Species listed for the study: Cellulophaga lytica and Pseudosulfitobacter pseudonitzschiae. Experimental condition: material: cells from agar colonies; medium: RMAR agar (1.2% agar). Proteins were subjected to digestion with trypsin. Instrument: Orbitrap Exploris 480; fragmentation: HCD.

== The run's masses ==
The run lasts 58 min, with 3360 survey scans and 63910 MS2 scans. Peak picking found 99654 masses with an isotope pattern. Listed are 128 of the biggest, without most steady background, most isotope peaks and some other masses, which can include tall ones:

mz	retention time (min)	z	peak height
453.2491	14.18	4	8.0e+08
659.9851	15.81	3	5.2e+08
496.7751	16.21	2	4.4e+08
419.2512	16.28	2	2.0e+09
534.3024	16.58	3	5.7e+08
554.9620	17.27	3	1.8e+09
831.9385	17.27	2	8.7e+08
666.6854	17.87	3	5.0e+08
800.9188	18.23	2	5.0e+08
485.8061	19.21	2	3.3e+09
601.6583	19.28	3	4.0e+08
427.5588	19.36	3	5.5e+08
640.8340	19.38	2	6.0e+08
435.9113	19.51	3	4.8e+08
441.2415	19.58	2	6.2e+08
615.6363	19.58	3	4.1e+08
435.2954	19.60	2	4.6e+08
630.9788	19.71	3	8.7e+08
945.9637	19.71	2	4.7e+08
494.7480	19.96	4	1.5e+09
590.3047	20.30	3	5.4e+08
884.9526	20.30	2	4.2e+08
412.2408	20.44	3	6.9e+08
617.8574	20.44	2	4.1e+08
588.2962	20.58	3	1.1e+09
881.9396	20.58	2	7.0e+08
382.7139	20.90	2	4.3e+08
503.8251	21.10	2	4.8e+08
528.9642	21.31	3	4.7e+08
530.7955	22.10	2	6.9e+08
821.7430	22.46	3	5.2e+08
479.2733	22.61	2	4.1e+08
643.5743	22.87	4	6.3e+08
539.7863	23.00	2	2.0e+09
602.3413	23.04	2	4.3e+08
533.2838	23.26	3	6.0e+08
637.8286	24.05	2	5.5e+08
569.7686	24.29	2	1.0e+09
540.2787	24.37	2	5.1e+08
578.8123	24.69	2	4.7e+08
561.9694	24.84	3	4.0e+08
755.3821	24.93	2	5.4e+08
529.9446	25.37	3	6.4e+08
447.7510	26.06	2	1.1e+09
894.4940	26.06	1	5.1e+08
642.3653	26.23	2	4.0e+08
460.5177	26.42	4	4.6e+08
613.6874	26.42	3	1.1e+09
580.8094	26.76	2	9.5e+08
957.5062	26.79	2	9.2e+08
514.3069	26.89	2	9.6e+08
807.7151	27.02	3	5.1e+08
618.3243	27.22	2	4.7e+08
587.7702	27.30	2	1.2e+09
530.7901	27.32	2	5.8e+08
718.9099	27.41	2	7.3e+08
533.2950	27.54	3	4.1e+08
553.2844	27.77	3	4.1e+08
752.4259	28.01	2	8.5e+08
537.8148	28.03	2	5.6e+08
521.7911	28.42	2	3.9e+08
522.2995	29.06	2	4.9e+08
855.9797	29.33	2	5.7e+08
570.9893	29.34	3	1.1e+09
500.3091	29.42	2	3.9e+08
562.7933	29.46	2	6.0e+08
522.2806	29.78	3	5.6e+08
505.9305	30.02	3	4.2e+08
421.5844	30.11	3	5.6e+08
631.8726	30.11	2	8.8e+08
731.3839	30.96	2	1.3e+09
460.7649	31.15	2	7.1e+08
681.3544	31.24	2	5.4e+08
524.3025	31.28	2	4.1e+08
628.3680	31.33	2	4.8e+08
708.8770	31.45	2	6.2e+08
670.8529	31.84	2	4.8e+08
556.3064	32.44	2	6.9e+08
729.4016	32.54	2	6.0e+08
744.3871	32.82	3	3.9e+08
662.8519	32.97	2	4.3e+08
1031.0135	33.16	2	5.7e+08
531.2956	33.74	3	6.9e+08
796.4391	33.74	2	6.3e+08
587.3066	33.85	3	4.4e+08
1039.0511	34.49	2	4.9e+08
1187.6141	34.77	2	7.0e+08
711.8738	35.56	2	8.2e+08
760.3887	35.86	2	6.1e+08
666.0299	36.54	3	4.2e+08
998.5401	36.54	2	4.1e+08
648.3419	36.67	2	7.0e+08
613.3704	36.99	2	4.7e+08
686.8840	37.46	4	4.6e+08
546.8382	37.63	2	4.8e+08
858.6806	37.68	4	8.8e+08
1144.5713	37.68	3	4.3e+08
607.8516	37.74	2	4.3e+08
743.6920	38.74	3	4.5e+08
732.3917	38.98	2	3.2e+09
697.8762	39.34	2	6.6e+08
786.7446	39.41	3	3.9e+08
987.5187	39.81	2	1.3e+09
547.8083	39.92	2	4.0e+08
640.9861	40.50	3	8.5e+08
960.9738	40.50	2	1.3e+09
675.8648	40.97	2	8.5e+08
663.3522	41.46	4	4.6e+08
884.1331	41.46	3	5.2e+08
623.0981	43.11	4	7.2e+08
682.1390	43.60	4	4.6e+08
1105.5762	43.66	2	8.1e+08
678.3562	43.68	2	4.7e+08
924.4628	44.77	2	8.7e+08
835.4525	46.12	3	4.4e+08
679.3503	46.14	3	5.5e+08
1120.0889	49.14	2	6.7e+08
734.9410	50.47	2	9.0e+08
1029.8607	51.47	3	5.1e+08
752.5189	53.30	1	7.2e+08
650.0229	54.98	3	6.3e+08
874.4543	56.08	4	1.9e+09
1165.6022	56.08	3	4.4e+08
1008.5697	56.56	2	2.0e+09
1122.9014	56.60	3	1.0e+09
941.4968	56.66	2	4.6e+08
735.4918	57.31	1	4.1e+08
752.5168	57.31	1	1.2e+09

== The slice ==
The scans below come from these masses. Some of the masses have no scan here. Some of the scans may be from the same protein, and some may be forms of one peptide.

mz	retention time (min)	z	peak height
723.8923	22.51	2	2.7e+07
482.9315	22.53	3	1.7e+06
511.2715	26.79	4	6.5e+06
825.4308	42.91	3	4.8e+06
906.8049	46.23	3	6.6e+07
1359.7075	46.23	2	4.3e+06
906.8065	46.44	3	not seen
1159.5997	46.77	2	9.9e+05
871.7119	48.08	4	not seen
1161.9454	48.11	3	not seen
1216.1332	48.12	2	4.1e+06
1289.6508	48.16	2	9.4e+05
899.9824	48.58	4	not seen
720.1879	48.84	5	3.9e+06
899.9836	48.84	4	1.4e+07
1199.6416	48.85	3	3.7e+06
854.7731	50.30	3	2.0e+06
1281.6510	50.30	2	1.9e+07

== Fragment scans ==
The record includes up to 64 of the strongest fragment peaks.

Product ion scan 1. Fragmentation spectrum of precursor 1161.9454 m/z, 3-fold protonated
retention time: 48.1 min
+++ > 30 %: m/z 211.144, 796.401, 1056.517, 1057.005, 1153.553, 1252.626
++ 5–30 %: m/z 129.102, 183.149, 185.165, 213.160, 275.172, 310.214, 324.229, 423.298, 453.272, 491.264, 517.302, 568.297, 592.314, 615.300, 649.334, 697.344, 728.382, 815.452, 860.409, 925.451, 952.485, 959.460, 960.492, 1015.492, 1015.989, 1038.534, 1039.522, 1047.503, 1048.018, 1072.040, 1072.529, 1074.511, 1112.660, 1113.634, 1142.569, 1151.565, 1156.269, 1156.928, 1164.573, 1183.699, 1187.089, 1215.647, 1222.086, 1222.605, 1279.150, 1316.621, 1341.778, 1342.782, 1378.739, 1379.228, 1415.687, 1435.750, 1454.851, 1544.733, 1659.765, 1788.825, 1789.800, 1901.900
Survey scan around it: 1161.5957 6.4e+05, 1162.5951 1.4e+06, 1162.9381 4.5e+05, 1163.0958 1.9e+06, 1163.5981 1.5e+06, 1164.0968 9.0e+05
Peak labels: 275.17 = y3 +AGK; 517.30 = y5 +EI; 815.45 = y8 +NAL; 1112.66 = y11 +ALL; 1183.70 = y12 +A; 1341.78 = y14 +SA; 1454.85 = y15 +I; 1378.74 = y27(2+); 615.30 = b5; 728.38 = b6 +I; 1015.49 = b18(2+); 1072.04 = b19(2+) +I; 1222.09 = b23(2+); 129.10 = y1-18; 1038.53 = b9-17; 1142.57 = b21-17(2+); 1156.27 = p-17(3+); 1342.78 = y14 iso1
Best match: KEELDIPVMHDDQHGTAIISAAALLNALEIAGK (prob. 90%)

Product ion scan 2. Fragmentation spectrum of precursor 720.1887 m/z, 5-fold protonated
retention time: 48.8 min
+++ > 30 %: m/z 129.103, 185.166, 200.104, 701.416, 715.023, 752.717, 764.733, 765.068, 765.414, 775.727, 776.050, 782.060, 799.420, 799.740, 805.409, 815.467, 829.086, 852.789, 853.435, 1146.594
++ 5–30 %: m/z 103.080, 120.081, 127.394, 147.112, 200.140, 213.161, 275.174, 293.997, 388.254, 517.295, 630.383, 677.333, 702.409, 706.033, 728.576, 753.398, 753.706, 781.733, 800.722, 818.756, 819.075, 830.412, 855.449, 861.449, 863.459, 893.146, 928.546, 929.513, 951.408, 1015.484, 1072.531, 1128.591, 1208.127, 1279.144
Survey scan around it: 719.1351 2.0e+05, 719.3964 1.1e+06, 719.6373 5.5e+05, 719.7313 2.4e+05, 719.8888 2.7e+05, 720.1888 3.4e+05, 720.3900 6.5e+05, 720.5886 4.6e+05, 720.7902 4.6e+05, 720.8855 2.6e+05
Against scan 1, the neutral mass is about 113.09 Da heavier. Recurring here: scan 1's y3, y5 and y8. Shifted by that mass, divided by the ion's charge: scan 1's b19(2+) to 1128.59 (b20(2+) here).
Peak labels: 147.11 = y1 +K; 275.17 = y3 +AG; 388.25 = y4 +I; 517.30 = y5 +E; 630.38 = y6 +L; 701.42 = y7 +A; 815.47 = y8 +N; 928.55 = y9 +L; 1146.59 = y23(2+); 764.73 = y23(3+); 1015.48 = b18(2+); 677.33 = b18(3+); 715.02 = b19(3+) +I; 1128.59 = b20(2+) +I; 752.72 = b20(3+); 781.73 = b21(3+) +S; 805.41 = b22(3+) +A; 829.09 = b23(3+) +A; 129.10 = y1-18; 765.07 = y23(3+) iso1
Best match: LKEELDIPVMHDDQHGTAIISAAALLNALEIAGK (prob. 90%)

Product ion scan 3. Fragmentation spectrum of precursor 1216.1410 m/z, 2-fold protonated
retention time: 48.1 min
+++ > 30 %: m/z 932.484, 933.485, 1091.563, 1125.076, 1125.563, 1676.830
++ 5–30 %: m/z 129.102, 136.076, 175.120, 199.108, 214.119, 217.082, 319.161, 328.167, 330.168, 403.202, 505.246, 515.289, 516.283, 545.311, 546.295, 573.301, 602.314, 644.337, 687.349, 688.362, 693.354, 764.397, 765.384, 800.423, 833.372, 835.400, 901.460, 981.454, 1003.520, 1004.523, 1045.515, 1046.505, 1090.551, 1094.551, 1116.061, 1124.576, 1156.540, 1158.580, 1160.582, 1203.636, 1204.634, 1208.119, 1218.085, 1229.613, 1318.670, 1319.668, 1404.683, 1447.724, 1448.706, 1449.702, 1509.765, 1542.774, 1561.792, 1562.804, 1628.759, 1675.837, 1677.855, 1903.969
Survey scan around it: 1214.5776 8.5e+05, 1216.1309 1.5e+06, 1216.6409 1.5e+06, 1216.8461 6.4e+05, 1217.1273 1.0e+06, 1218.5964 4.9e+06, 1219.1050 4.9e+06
Peak labels: 175.12 = y1 +R; 546.30 = y4 +EIE; 693.35 = y5 +F; 764.40 = y6 +A; 932.48 = y8 +PA; 1003.52 = y9 +A; 1090.55 = y10 +S; 1203.64 = y11 +I; 602.31 = y11(2+); 1318.67 = y12 +D; 1447.72 = y13 +E; 644.34 = b7; 1542.77 = y14-18; 1319.67 = y12 iso1
Best match: IAPTFGGINLEDISAPAAFEIER (prob. 90%)

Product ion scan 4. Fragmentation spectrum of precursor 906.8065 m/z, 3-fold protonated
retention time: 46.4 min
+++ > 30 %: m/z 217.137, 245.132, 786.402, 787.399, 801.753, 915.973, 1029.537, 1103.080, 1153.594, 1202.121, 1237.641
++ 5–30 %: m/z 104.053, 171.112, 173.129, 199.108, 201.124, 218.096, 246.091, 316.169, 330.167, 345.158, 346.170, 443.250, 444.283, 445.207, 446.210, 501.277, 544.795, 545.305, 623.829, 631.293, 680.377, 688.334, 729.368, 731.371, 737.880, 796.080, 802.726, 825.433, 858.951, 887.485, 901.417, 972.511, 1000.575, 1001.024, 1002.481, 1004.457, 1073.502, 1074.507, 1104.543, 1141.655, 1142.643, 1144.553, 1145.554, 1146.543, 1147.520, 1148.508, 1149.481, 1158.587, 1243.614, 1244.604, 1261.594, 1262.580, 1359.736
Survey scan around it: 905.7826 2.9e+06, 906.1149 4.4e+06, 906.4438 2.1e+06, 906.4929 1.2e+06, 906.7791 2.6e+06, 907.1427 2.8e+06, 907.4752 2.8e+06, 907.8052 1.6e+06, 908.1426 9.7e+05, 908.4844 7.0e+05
Peak labels: 544.80 = y9(2+); 623.83 = y11(2+) +SA; 1359.74 = y12 +I; 680.38 = y12(2+); 737.88 = y13(2+) +D; 858.95 = y15(2+) +LE; 915.97 = y16(2+) +N; 972.51 = y17(2+) +I; 1001.02 = y18(2+) +G; 1029.54 = y19(2+) +G; 1103.08 = y20(2+) +F; 1153.59 = y21(2+) +T; 1202.12 = y22(2+) +P; 801.75 = y22(3+); 1237.64 = y23(2+) +A; 825.43 = y23(3+); 245.13 = b2 +MI; 316.17 = b3 +A; 729.37 = y13-17(2+); 217.14 = a2; 171.11 = internal GI; 173.13 = internal IS-28; 199.11 = internal PT; 201.12 = internal IS; 104.05 = imm. M
Best match: MIAPTFGGINLEDISAPAAFEIERR (prob. 99%)
Probable co-eluting peptide: NMVTGAAQMDGAILVVAATDGPMPQTR (3+, m/z 905.78): 246.09 = b2; 345.16 = b3; 446.21 = b4; 501.28 = y4; 901.42 = y8; 1073.50 = y10; 1243.61 = y12

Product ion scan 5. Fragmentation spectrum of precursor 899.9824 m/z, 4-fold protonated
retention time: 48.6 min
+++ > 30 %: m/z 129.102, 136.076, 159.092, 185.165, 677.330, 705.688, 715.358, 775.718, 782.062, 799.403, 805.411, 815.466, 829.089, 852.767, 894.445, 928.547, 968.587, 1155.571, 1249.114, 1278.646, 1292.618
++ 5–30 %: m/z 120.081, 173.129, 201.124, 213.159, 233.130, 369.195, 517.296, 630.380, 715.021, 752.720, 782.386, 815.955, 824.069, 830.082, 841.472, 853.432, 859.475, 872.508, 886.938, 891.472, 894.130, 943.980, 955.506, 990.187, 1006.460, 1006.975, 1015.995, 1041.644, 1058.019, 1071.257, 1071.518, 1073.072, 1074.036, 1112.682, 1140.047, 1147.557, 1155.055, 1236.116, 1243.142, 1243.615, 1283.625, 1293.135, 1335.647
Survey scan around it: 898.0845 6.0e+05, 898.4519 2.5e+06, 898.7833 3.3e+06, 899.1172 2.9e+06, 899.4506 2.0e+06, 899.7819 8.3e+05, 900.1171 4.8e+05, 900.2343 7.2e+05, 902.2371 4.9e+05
The same neutral mass as scan 2, in a different charge state and at about the same time. The peaks in common include that scan's b19(3+), b20(3+), b22(3+), b23(3+), y5, y6, y8 and y9.
Peak labels: 517.30 = y5; 630.38 = y6 +L; 815.47 = y8 +NA; 928.55 = y9 +L; 1041.64 = y10 +L; 1112.68 = y11 +A; 841.47 = b7; 677.33 = b18(3+); 715.02 = b19(3+) +I; 752.72 = b20(3+) +I; 805.41 = b22(3+) +SA; 1243.14 = b23(2+) +A; 829.09 = b23(3+); 1278.65 = b24(2+) +A; 852.77 = b24(3+); 129.10 = y1-18; 1006.98 = b18-17(2+); 715.36 = b19(3+) iso1
Best match: LKEELDIPVMHDDQHGTAIISAAALLNALEIAGK (prob. 90%)

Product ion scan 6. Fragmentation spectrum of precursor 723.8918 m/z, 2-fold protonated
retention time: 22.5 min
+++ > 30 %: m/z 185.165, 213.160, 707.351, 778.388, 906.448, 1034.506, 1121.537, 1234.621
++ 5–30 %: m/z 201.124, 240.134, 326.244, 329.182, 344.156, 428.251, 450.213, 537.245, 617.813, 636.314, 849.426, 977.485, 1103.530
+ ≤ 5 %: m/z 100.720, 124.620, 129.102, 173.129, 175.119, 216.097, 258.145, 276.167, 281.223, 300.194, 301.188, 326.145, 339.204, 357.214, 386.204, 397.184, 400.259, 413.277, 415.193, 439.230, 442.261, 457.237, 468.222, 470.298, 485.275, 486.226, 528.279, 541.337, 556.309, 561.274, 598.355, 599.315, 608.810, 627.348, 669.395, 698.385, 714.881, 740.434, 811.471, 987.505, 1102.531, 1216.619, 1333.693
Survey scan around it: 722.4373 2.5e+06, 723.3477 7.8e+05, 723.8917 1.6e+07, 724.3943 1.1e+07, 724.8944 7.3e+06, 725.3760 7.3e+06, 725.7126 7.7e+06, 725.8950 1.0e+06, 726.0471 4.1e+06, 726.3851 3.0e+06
Peak labels: 175.12 = y1 +R; 276.17 = y2 +T; 450.21 = y3 +C[+71.0371]; 537.25 = y4 +S; 636.31 = y5 +V; 707.35 = y6 +A; 778.39 = y7 +A; 849.43 = y8 +A; 906.45 = y9 +G; 977.49 = y10 +A; 1034.51 = y11 +G; 1121.54 = y12 +S; 561.27 = y12(2+); 1234.62 = y13 +I; 617.81 = y13(2+); 1333.69 = y14 +V; 213.16 = b2 +IV; 326.24 = b3 +I; 413.28 = b4 +S; 470.30 = b5 +G; 541.34 = b6 +A; 598.36 = b7 +G; 669.40 = b8 +A; 740.43 = b9 +A; 811.47 = b10 +A; 1103.53 = y12-18; 1216.62 = y13-18; 608.81 = y13-18(2+); 185.17 = a2; 714.88 = p-18(2+); 173.13 = internal IS-28; 201.12 = internal IS; 216.10 = internal SGA; 240.13 = internal ISG-18; 258.15 = internal ISG; 300.19 = internal VIS; 329.18 = internal ISGA; 357.21 = internal VISG
Best match: IVISGAGAAAVSC[+71.0371]TR (prob. 90%)

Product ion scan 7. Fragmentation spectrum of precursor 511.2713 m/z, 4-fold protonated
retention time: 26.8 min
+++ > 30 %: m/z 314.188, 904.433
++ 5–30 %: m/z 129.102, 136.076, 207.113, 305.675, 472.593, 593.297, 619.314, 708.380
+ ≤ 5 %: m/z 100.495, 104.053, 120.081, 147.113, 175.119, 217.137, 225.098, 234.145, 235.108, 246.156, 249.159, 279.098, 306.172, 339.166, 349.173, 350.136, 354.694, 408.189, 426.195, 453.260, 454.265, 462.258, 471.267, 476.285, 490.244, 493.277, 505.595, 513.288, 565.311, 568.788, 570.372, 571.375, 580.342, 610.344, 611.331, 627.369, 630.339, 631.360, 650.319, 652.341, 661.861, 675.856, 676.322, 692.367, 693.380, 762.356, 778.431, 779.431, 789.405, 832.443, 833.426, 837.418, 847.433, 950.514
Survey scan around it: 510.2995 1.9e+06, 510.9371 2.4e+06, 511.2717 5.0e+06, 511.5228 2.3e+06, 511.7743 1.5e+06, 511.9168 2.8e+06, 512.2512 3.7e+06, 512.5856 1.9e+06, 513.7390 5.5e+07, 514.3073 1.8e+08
Peak labels: 147.11 = y1 +K; 234.15 = y2 +S; 349.17 = y3 +D; 462.26 = y4 +L; 593.30 = y5 +M; 692.37 = y6 +V; 476.29 = b4; 619.31 = b11(2+); 675.86 = b12(2+) +I; 565.31 = b15(3+) +VML; 129.10 = y1-18; 249.16 = a2; 104.05 = imm. M; 120.08 = imm. F; 136.08 = imm. Y
Best match: LYKAFGAKDENIVMLDSK (prob. 90%)

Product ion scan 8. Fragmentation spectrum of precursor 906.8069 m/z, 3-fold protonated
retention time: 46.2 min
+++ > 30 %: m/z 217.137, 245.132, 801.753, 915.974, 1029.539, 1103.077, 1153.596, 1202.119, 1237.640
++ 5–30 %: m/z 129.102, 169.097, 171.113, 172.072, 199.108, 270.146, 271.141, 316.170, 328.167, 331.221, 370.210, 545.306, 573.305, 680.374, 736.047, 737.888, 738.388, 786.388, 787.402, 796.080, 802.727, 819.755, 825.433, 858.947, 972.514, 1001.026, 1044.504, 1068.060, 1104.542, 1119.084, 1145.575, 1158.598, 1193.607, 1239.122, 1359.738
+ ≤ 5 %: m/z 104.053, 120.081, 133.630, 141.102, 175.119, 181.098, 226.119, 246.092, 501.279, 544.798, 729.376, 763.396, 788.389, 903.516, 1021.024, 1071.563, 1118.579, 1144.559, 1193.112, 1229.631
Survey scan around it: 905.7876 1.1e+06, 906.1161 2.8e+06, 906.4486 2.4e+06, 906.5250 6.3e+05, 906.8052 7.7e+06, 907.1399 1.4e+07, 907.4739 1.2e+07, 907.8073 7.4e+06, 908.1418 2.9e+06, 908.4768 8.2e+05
The same precursor as scan 4 and at about the same time. The peaks in common include scan 4's y18(2+), y19(2+), y20(2+), y21(2+), y22(2+), y22(3+), y23(2+) and y23(3+).
Peak labels: 175.12 = y1 +R; 331.22 = y2 +R; 544.80 = y9(2+); 1359.74 = y12 +ISA; 680.37 = y12(2+); 737.89 = y13(2+) +D; 858.95 = y15(2+) +LE; 915.97 = y16(2+) +N; 972.51 = y17(2+) +I; 1001.03 = y18(2+) +G; 1029.54 = y19(2+) +G; 1103.08 = y20(2+) +F; 1153.60 = y21(2+) +T; 1202.12 = y22(2+) +P; 801.75 = y22(3+); 1237.64 = y23(2+) +A; 825.43 = y23(3+); 245.13 = b2 +MI; 316.17 = b3 +A; 1071.56 = y9-17; 1229.63 = y11-17; 729.38 = y13-17(2+); 1021.02 = y19-17(2+); 1193.11 = y22-18(2+); 1193.61 = y22-17(2+); 217.14 = a2; 141.10 = internal AP-28; 169.10 = internal AP; 171.11 = internal GI; 181.10 = internal PT-18; 199.11 = internal PT; 270.15 = internal APT; 573.31 = internal PTFGGI; 104.05 = imm. M; 120.08 = imm. F; 738.39 = y13(2+) iso1
Best match: MIAPTFGGINLEDISAPAAFEIERR (prob. 99%)

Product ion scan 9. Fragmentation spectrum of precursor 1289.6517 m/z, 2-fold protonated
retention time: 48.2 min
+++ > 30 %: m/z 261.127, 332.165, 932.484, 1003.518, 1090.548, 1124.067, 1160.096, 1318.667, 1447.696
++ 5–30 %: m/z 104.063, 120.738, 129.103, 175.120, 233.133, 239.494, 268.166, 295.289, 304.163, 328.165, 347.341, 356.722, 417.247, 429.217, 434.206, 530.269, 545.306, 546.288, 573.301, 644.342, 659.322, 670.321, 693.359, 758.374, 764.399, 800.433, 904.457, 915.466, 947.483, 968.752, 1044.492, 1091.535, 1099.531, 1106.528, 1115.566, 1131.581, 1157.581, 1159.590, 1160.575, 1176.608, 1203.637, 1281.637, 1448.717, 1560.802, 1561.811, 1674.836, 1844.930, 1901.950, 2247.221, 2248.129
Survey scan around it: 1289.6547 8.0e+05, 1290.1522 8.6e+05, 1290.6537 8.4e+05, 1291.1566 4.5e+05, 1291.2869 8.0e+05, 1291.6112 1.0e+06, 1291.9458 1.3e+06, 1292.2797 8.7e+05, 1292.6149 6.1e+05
Relative to scan 3, this peptide measures about 147.02 Da heavier. Shared peaks include scan 3's y5, y6, y8, y9, y10, y11, y12 and y13.
Peak labels: 175.12 = y1 +R; 304.16 = y2 +E; 417.25 = y3 +I; 546.29 = y4 +E; 693.36 = y5 +F; 764.40 = y6 +A; 932.48 = y8 +PA; 1003.52 = y9 +A; 1090.55 = y10 +S; 1203.64 = y11 +I; 1318.67 = y12 +D; 1447.70 = y13 +E; 1560.80 = y14 +L; 1674.84 = y15 +N; 1844.93 = y17 +GI; 1901.95 = y18 +G; 1124.07 = y21(2+) +PTF; 1159.59 = y22(2+) +A; 261.13 = b2 +M[Oxidation]I; 332.17 = b3 +A; 429.22 = b4 +P; 530.27 = b5 +T; 904.46 = b9; 1131.58 = b11 +NL; 915.47 = y8-17; 1115.57 = y21-17(2+); 268.17 = b3-64; 659.32 = b6-18; 233.13 = a2; 573.30 = internal PTFGGI; 1160.10 = y22(2+) iso1; 1561.81 = y14 iso1
Best match: M[Oxidation]IAPTFGGINLEDISAPAAFEIER (prob. 99%)

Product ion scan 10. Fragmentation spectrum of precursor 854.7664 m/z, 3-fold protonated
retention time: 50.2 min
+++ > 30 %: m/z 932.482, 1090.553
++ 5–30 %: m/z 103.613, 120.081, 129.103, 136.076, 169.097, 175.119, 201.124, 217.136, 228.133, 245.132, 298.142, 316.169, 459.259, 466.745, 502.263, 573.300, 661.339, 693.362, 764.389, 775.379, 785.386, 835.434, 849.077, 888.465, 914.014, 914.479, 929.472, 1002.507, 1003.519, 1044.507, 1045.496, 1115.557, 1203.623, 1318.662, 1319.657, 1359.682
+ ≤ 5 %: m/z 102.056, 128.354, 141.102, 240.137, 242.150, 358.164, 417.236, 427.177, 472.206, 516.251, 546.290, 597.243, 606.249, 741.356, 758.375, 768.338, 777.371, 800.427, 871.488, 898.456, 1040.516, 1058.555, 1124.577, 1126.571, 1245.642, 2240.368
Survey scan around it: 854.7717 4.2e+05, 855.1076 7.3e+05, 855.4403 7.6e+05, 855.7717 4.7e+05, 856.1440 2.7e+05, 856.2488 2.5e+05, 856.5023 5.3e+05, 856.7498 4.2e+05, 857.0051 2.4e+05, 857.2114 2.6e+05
Relative to scan 9, the neutral mass is about 16.01 Da lighter. Shared peaks include that scan's y4, y5, y6, y8, y9, y10, y11 and y12. Shifted by that mass: that scan's b9 to 888.47.
Peak labels: 175.12 = y1 +R; 546.29 = y4 +EIE; 693.36 = y5 +F; 764.39 = y6 +A; 835.43 = y7 +A; 932.48 = y8 +P; 466.75 = y8(2+); 1003.52 = y9 +A; 502.26 = y9(2+); 1090.55 = y10 +S; 1203.62 = y11 +I; 1318.66 = y12 +D; 245.13 = b2 +MI; 316.17 = b3 +A; 661.34 = b6 +PTF; 775.38 = b8 +GG; 888.47 = b9 +I; 1002.51 = b10 +N; 914.48 = y8-18; 1115.56 = y21-17(2+); 217.14 = a2; 141.10 = internal AP-28; 169.10 = internal AP; 201.12 = internal IS; 228.13 = internal IN; 358.16 = internal LED; 472.21 = internal NLED; 573.30 = internal PTFGGI; 102.06 = imm. E; 120.08 = imm. F; 1319.66 = y12 iso1
Best match: MIAPTFGGINLEDISAPAAFEIER (prob. 90%)

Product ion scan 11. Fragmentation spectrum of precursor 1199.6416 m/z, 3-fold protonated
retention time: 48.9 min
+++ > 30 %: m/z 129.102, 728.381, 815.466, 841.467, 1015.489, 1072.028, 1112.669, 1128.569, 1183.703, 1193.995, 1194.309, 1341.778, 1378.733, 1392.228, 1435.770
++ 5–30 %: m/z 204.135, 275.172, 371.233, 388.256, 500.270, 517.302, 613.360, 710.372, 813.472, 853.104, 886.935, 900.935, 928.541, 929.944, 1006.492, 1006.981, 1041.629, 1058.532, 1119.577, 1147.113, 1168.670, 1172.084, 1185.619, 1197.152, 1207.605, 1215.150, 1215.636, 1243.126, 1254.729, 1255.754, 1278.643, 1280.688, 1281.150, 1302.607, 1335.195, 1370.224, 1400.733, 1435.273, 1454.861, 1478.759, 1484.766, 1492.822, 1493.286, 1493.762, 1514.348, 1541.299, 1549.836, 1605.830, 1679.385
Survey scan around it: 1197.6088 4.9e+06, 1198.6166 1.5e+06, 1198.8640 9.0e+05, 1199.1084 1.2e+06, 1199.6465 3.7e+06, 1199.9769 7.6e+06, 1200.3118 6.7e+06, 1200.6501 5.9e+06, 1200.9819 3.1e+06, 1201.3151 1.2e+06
The same neutral mass as scan 5, at another charge and at about the same time. The peaks in common include scan 5's b7, b23(2+), b24(2+), y5, y8, y9, y10 and y11.
Peak labels: 204.14 = y2 +GK; 275.17 = y3 +A; 388.26 = y4 +I; 517.30 = y5 +E; 815.47 = y8 +NAL; 928.54 = y9 +L; 1041.63 = y10 +L; 1112.67 = y11 +A; 1183.70 = y12 +A; 1254.73 = y13 +A; 1341.78 = y14 +S; 1454.86 = y15 +I; 1215.15 = y24(2+); 1280.69 = y25(2+) +M; 1378.73 = y27(2+) +PV; 1435.27 = y28(2+) +I; 371.23 = b3 +LKE; 500.27 = b4 +E; 613.36 = b5 +L; 728.38 = b6 +D; 841.47 = b7 +I; 900.94 = b15(2+); 1015.49 = b18(2+) +GTA; 1072.03 = b19(2+) +I; 1128.57 = b20(2+) +I; 1172.08 = b21(2+) +S; 1207.61 = b22(2+) +A; 1243.13 = b23(2+) +A; 1278.64 = b24(2+) +A; 1335.20 = b25(2+) +L; 129.10 = y1-18; 1370.22 = y27-17(2+); 710.37 = b6-18; 1006.49 = b18-18(2+); 1006.98 = b18-17(2+); 1119.58 = b20-18(2+); 813.47 = a7; 1435.77 = y28(2+) iso1
Best match: LKEELDIPVMHDDQHGTAIISAAALLNALEIAGK (prob. 99%)

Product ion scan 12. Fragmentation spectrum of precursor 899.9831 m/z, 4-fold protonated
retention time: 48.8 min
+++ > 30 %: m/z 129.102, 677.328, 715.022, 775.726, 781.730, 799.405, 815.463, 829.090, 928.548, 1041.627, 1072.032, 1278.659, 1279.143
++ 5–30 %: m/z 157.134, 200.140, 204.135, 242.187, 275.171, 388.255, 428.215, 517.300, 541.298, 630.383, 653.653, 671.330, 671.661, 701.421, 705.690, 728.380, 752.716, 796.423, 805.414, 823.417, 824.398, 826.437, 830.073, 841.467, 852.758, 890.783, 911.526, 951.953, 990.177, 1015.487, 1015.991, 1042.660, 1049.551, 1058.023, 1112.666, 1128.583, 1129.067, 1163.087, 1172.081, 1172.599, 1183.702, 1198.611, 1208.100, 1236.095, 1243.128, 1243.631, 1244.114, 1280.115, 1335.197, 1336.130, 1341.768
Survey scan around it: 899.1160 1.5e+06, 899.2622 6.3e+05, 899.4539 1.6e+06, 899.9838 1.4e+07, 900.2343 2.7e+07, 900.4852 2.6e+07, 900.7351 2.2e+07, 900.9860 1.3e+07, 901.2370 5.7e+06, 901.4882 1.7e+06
Same neutral mass as scan 11, in a different charge state and at about the same time. Shared peaks include scan 11's y4, y5, y8, y9, y10, y11, y12 and y14.
Peak labels: 204.14 = y2 +GK; 275.17 = y3 +A; 388.26 = y4 +I; 517.30 = y5 +E; 630.38 = y6 +L; 701.42 = y7 +A; 815.46 = y8 +N; 928.55 = y9 +L; 1041.63 = y10 +L; 1112.67 = y11 +A; 1183.70 = y12 +A; 1341.77 = y14 +SA; 242.19 = b2 +LK; 728.38 = b6; 841.47 = b7 +I; 653.65 = b17(3+); 1015.49 = b18(2+) +A; 677.33 = b18(3+); 1072.03 = b19(2+) +I; 715.02 = b19(3+); 1128.58 = b20(2+) +I; 752.72 = b20(3+); 1172.08 = b21(2+) +S; 781.73 = b21(3+); 805.41 = b22(3+) +A; 1243.13 = b23(2+) +A; 829.09 = b23(3+); 1278.66 = b24(2+) +A; 852.76 = b24(3+); 1335.20 = b25(2+) +L; 129.10 = y1-18; 911.53 = y9-17; 1163.09 = b21-18(2+); 1198.61 = b22-18(2+); 428.22 = internal NALE; 1015.99 = b18(2+) iso1; 1243.63 = b23(2+) iso1
Best match: LKEELDIPVMHDDQHGTAIISAAALLNALEIAGK (prob. 99%)

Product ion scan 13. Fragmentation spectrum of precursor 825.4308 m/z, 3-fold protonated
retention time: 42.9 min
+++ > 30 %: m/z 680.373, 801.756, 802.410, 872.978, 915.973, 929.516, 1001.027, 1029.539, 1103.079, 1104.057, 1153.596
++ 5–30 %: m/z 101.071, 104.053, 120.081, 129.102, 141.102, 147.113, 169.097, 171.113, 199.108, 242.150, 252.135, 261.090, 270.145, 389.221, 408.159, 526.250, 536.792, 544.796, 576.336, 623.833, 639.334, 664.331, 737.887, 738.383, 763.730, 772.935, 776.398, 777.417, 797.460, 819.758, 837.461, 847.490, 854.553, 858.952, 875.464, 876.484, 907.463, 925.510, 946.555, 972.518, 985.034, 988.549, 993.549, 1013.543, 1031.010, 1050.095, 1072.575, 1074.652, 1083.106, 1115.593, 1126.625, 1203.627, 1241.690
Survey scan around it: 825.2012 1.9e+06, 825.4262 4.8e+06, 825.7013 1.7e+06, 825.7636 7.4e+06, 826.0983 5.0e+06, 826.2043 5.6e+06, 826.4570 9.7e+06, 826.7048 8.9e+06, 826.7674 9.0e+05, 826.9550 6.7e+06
Against scan 4, the neutral mass is about 244.13 Da lighter. Recurring here: that scan's y15(2+), y16(2+), y17(2+), y18(2+), y19(2+), y20(2+), y21(2+) and y22(3+).
Peak labels: 544.80 = y9(2+); 623.83 = y11(2+) +SA; 680.37 = y12(2+) +I; 737.89 = y13(2+) +D; 802.41 = y14(2+) +E; 858.95 = y15(2+) +L; 915.97 = y16(2+) +N; 972.52 = y17(2+) +I; 1001.03 = y18(2+) +G; 1029.54 = y19(2+) +G; 1103.08 = y20(2+) +F; 1153.60 = y21(2+) +T; 801.76 = y22(3+) +P; 169.10 = b2 +AP; 270.15 = b3 +T; 907.46 = y16-17(2+); 252.14 = b3-18; 141.10 = a2; 242.15 = a3; 819.76 = p-17(3+); 171.11 = internal GI; 199.11 = internal PT; 120.08 = imm. F; 738.38 = y13(2+) iso1
Best match: APTFGGINLEDISAPAAFEIERR (prob. 99%)

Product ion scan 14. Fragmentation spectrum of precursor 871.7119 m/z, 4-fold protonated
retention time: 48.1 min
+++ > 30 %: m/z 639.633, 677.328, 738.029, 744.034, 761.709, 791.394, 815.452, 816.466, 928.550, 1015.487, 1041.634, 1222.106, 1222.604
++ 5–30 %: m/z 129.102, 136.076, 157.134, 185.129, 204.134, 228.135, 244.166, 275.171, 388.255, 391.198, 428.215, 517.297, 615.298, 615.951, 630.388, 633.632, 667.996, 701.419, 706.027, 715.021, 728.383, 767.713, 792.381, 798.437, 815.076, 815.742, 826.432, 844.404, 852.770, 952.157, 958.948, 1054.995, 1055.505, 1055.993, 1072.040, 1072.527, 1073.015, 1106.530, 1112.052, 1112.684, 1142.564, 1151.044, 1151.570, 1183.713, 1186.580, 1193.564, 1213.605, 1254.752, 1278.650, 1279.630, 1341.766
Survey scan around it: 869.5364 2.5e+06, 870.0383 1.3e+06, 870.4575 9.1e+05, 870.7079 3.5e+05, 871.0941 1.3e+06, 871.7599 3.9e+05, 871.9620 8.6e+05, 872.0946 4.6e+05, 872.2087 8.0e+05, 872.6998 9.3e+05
Same neutral mass as scan 1, in a different charge state and at about the same time. Shared peaks include that scan's b19(2+), b23(2+), y3, y5, y8, y11, y12 and y14.
Peak labels: 204.13 = y2 +GK; 275.17 = y3 +A; 388.26 = y4 +I; 517.30 = y5 +E; 630.39 = y6 +L; 701.42 = y7 +A; 815.45 = y8 +N; 928.55 = y9 +L; 1041.63 = y10 +L; 1112.68 = y11 +A; 1183.71 = y12 +A; 1254.75 = y13 +A; 1341.77 = y14 +S; 615.30 = b5; 728.38 = b6 +I; 844.40 = b14(2+); 615.95 = b16(3+) +GT; 958.95 = b17(2+) +A; 639.63 = b17(3+); 1015.49 = b18(2+) +I; 677.33 = b18(3+); 1072.04 = b19(2+) +I; 715.02 = b19(3+); 744.03 = b20(3+) +S; 1151.04 = b21(2+) +A; 767.71 = b21(3+); 1186.58 = b22(2+) +A; 791.39 = b22(3+); 1222.11 = b23(2+) +A; 815.08 = b23(3+); 1278.65 = b24(2+) +L; 852.77 = b24(3+); 952.16 = b27(3+) +LNA; 129.10 = y1-18; 798.44 = y8-17; 1106.53 = b20-18(2+); 1142.56 = b21-17(2+); 1213.61 = b23-17(2+); 157.13 = internal AI-28; 185.13 = internal AI; 228.14 = internal LN; 428.22 = internal NALE; 1222.60 = b23(2+) iso1
Best match: KEELDIPVMHDDQHGTAIISAAALLNALEIAGK (prob. 99%)

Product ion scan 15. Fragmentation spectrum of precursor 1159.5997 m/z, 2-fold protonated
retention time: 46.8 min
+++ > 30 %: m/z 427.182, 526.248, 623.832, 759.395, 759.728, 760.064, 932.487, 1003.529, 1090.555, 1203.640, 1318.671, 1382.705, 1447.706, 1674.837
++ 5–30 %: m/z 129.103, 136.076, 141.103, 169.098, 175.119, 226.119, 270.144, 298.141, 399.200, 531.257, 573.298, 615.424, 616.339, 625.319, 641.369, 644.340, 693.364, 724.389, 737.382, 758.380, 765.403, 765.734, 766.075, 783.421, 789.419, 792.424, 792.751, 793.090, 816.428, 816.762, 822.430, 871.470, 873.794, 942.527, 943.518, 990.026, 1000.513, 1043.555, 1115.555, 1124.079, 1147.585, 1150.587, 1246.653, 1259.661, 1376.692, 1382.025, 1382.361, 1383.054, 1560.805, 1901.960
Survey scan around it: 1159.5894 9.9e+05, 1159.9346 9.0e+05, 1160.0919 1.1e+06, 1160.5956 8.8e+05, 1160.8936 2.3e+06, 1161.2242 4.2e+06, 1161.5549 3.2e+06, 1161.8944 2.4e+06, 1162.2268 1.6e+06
Compared with scan 3, this peptide measures about 113.08 Da lighter. The peaks in common include scan 3's y1, y5, y8, y9, y10, y11, y12 and y13. Moved by the same mass: that scan's b7 to 531.26 (b6 here).
Peak labels: 175.12 = y1 +R; 693.36 = y5; 932.49 = y8 +PAA; 1003.53 = y9 +A; 1090.56 = y10 +S; 1203.64 = y11 +I; 1318.67 = y12 +D; 1447.71 = y13 +E; 1560.81 = y14 +L; 1674.84 = y15 +N; 1124.08 = y21(2+); 169.10 = b2 +AP; 270.14 = b3 +T; 531.26 = b6 +FGG; 644.34 = b7 +I; 758.38 = b8 +N; 871.47 = b9 +L; 1000.51 = b10 +E; 1115.56 = b11 +D; 1901.96 = b19; 399.20 = b4-18; 141.10 = a2; 1150.59 = p-18(2+)
Best match: APTFGGINLEDISAPAAFEIER (prob. 90%)

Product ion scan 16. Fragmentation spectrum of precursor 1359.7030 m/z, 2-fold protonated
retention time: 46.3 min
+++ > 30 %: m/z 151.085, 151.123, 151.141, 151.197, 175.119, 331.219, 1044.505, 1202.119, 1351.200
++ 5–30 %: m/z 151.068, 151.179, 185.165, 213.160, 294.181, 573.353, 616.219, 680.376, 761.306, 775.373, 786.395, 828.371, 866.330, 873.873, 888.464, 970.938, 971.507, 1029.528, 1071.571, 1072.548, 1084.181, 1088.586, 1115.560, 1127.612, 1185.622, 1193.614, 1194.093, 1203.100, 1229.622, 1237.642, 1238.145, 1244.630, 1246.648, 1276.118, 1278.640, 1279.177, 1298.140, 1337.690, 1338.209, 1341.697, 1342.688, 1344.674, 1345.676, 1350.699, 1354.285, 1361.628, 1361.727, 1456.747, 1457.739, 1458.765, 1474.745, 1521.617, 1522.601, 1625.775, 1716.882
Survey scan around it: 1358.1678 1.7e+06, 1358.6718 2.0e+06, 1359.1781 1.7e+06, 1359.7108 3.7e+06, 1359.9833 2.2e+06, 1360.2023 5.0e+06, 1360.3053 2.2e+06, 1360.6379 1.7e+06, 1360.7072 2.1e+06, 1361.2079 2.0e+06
Same neutral mass as scan 4, in a different charge state and at about the same time. Recurring here: that scan's y12(2+), y19(2+), y22(2+) and y23(2+).
Peak labels: 175.12 = y1 +R; 331.22 = y2 +R; 573.35 = y4 +IE; 1088.59 = y9; 1246.65 = y11 +SA; 680.38 = y12(2+) +I; 1474.75 = y13 +D; 1716.88 = y15 +LE; 1029.53 = y19(2+); 1202.12 = y22(2+) +PTF; 1237.64 = y23(2+) +A; 775.37 = b8; 888.46 = b9 +I; 1244.63 = b12 +NLE; 1071.57 = y9-17; 1229.62 = y11-17; 1342.69 = y12-17; 1456.75 = y13-18; 1457.74 = y13-17; 1193.61 = y22-17(2+); 1350.70 = p-18(2+); 1351.20 = p-17(2+); 1238.15 = y23(2+) iso1
Best match: MIAPTFGGINLEDISAPAAFEIERR (prob. 99%)

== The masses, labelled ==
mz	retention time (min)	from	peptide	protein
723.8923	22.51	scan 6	IVISGAGAAAVSC[+71.0371]TR	Malic protein NAD-binding protein (F0RCK1)
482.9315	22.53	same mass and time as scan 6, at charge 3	IVISGAGAAAVSC[+71.0371]TR	Malic protein NAD-binding protein (F0RCK1)
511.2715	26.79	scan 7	LYKAFGAKDENIVMLDSK	Malic protein NAD-binding protein (F0RCK1)
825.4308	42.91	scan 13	APTFGGINLEDISAPAAFEIERR	Malic protein NAD-binding protein (F0RCK1)
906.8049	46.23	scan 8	MIAPTFGGINLEDISAPAAFEIERR	Malic protein NAD-binding protein (F0RCK1)
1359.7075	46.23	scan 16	MIAPTFGGINLEDISAPAAFEIERR	Malic protein NAD-binding protein (F0RCK1)
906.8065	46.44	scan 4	MIAPTFGGINLEDISAPAAFEIERR	Malic protein NAD-binding protein (F0RCK1)
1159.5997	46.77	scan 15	APTFGGINLEDISAPAAFEIER	Malic protein NAD-binding protein (F0RCK1)
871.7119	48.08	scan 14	KEELDIPVMHDDQHGTAIISAAALLNALEIAGK	Malic protein NAD-binding protein (F0RCK1)
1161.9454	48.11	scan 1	KEELDIPVMHDDQHGTAIISAAALLNALEIAGK	Malic protein NAD-binding protein (F0RCK1)
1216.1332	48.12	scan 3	IAPTFGGINLEDISAPAAFEIER	Malic protein NAD-binding protein (F0RCK1)
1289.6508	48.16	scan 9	M[Oxidation]IAPTFGGINLEDISAPAAFEIER	Malic protein NAD-binding protein (F0RCK1)
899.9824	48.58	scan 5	LKEELDIPVMHDDQHGTAIISAAALLNALEIAGK	Malic protein NAD-binding protein (F0RCK1)
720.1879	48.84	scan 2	LKEELDIPVMHDDQHGTAIISAAALLNALEIAGK	Malic protein NAD-binding protein (F0RCK1)
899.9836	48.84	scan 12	LKEELDIPVMHDDQHGTAIISAAALLNALEIAGK	Malic protein NAD-binding protein (F0RCK1)
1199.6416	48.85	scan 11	LKEELDIPVMHDDQHGTAIISAAALLNALEIAGK	Malic protein NAD-binding protein (F0RCK1)
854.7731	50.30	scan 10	MIAPTFGGINLEDISAPAAFEIER	Malic protein NAD-binding protein (F0RCK1)
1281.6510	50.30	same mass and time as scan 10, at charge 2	MIAPTFGGINLEDISAPAAFEIER	Malic protein NAD-binding protein (F0RCK1)

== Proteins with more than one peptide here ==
- Scans 1, 2, 3, 4, 5, 6, 7, 8, 9, 10, 11, 12, 13, 14, 15 and 16: 9 peptides of Malic protein NAD-binding protein (Celly_1875, F0RCK1). These scans cover residues 126-184 and 191-223 of its 764 residues.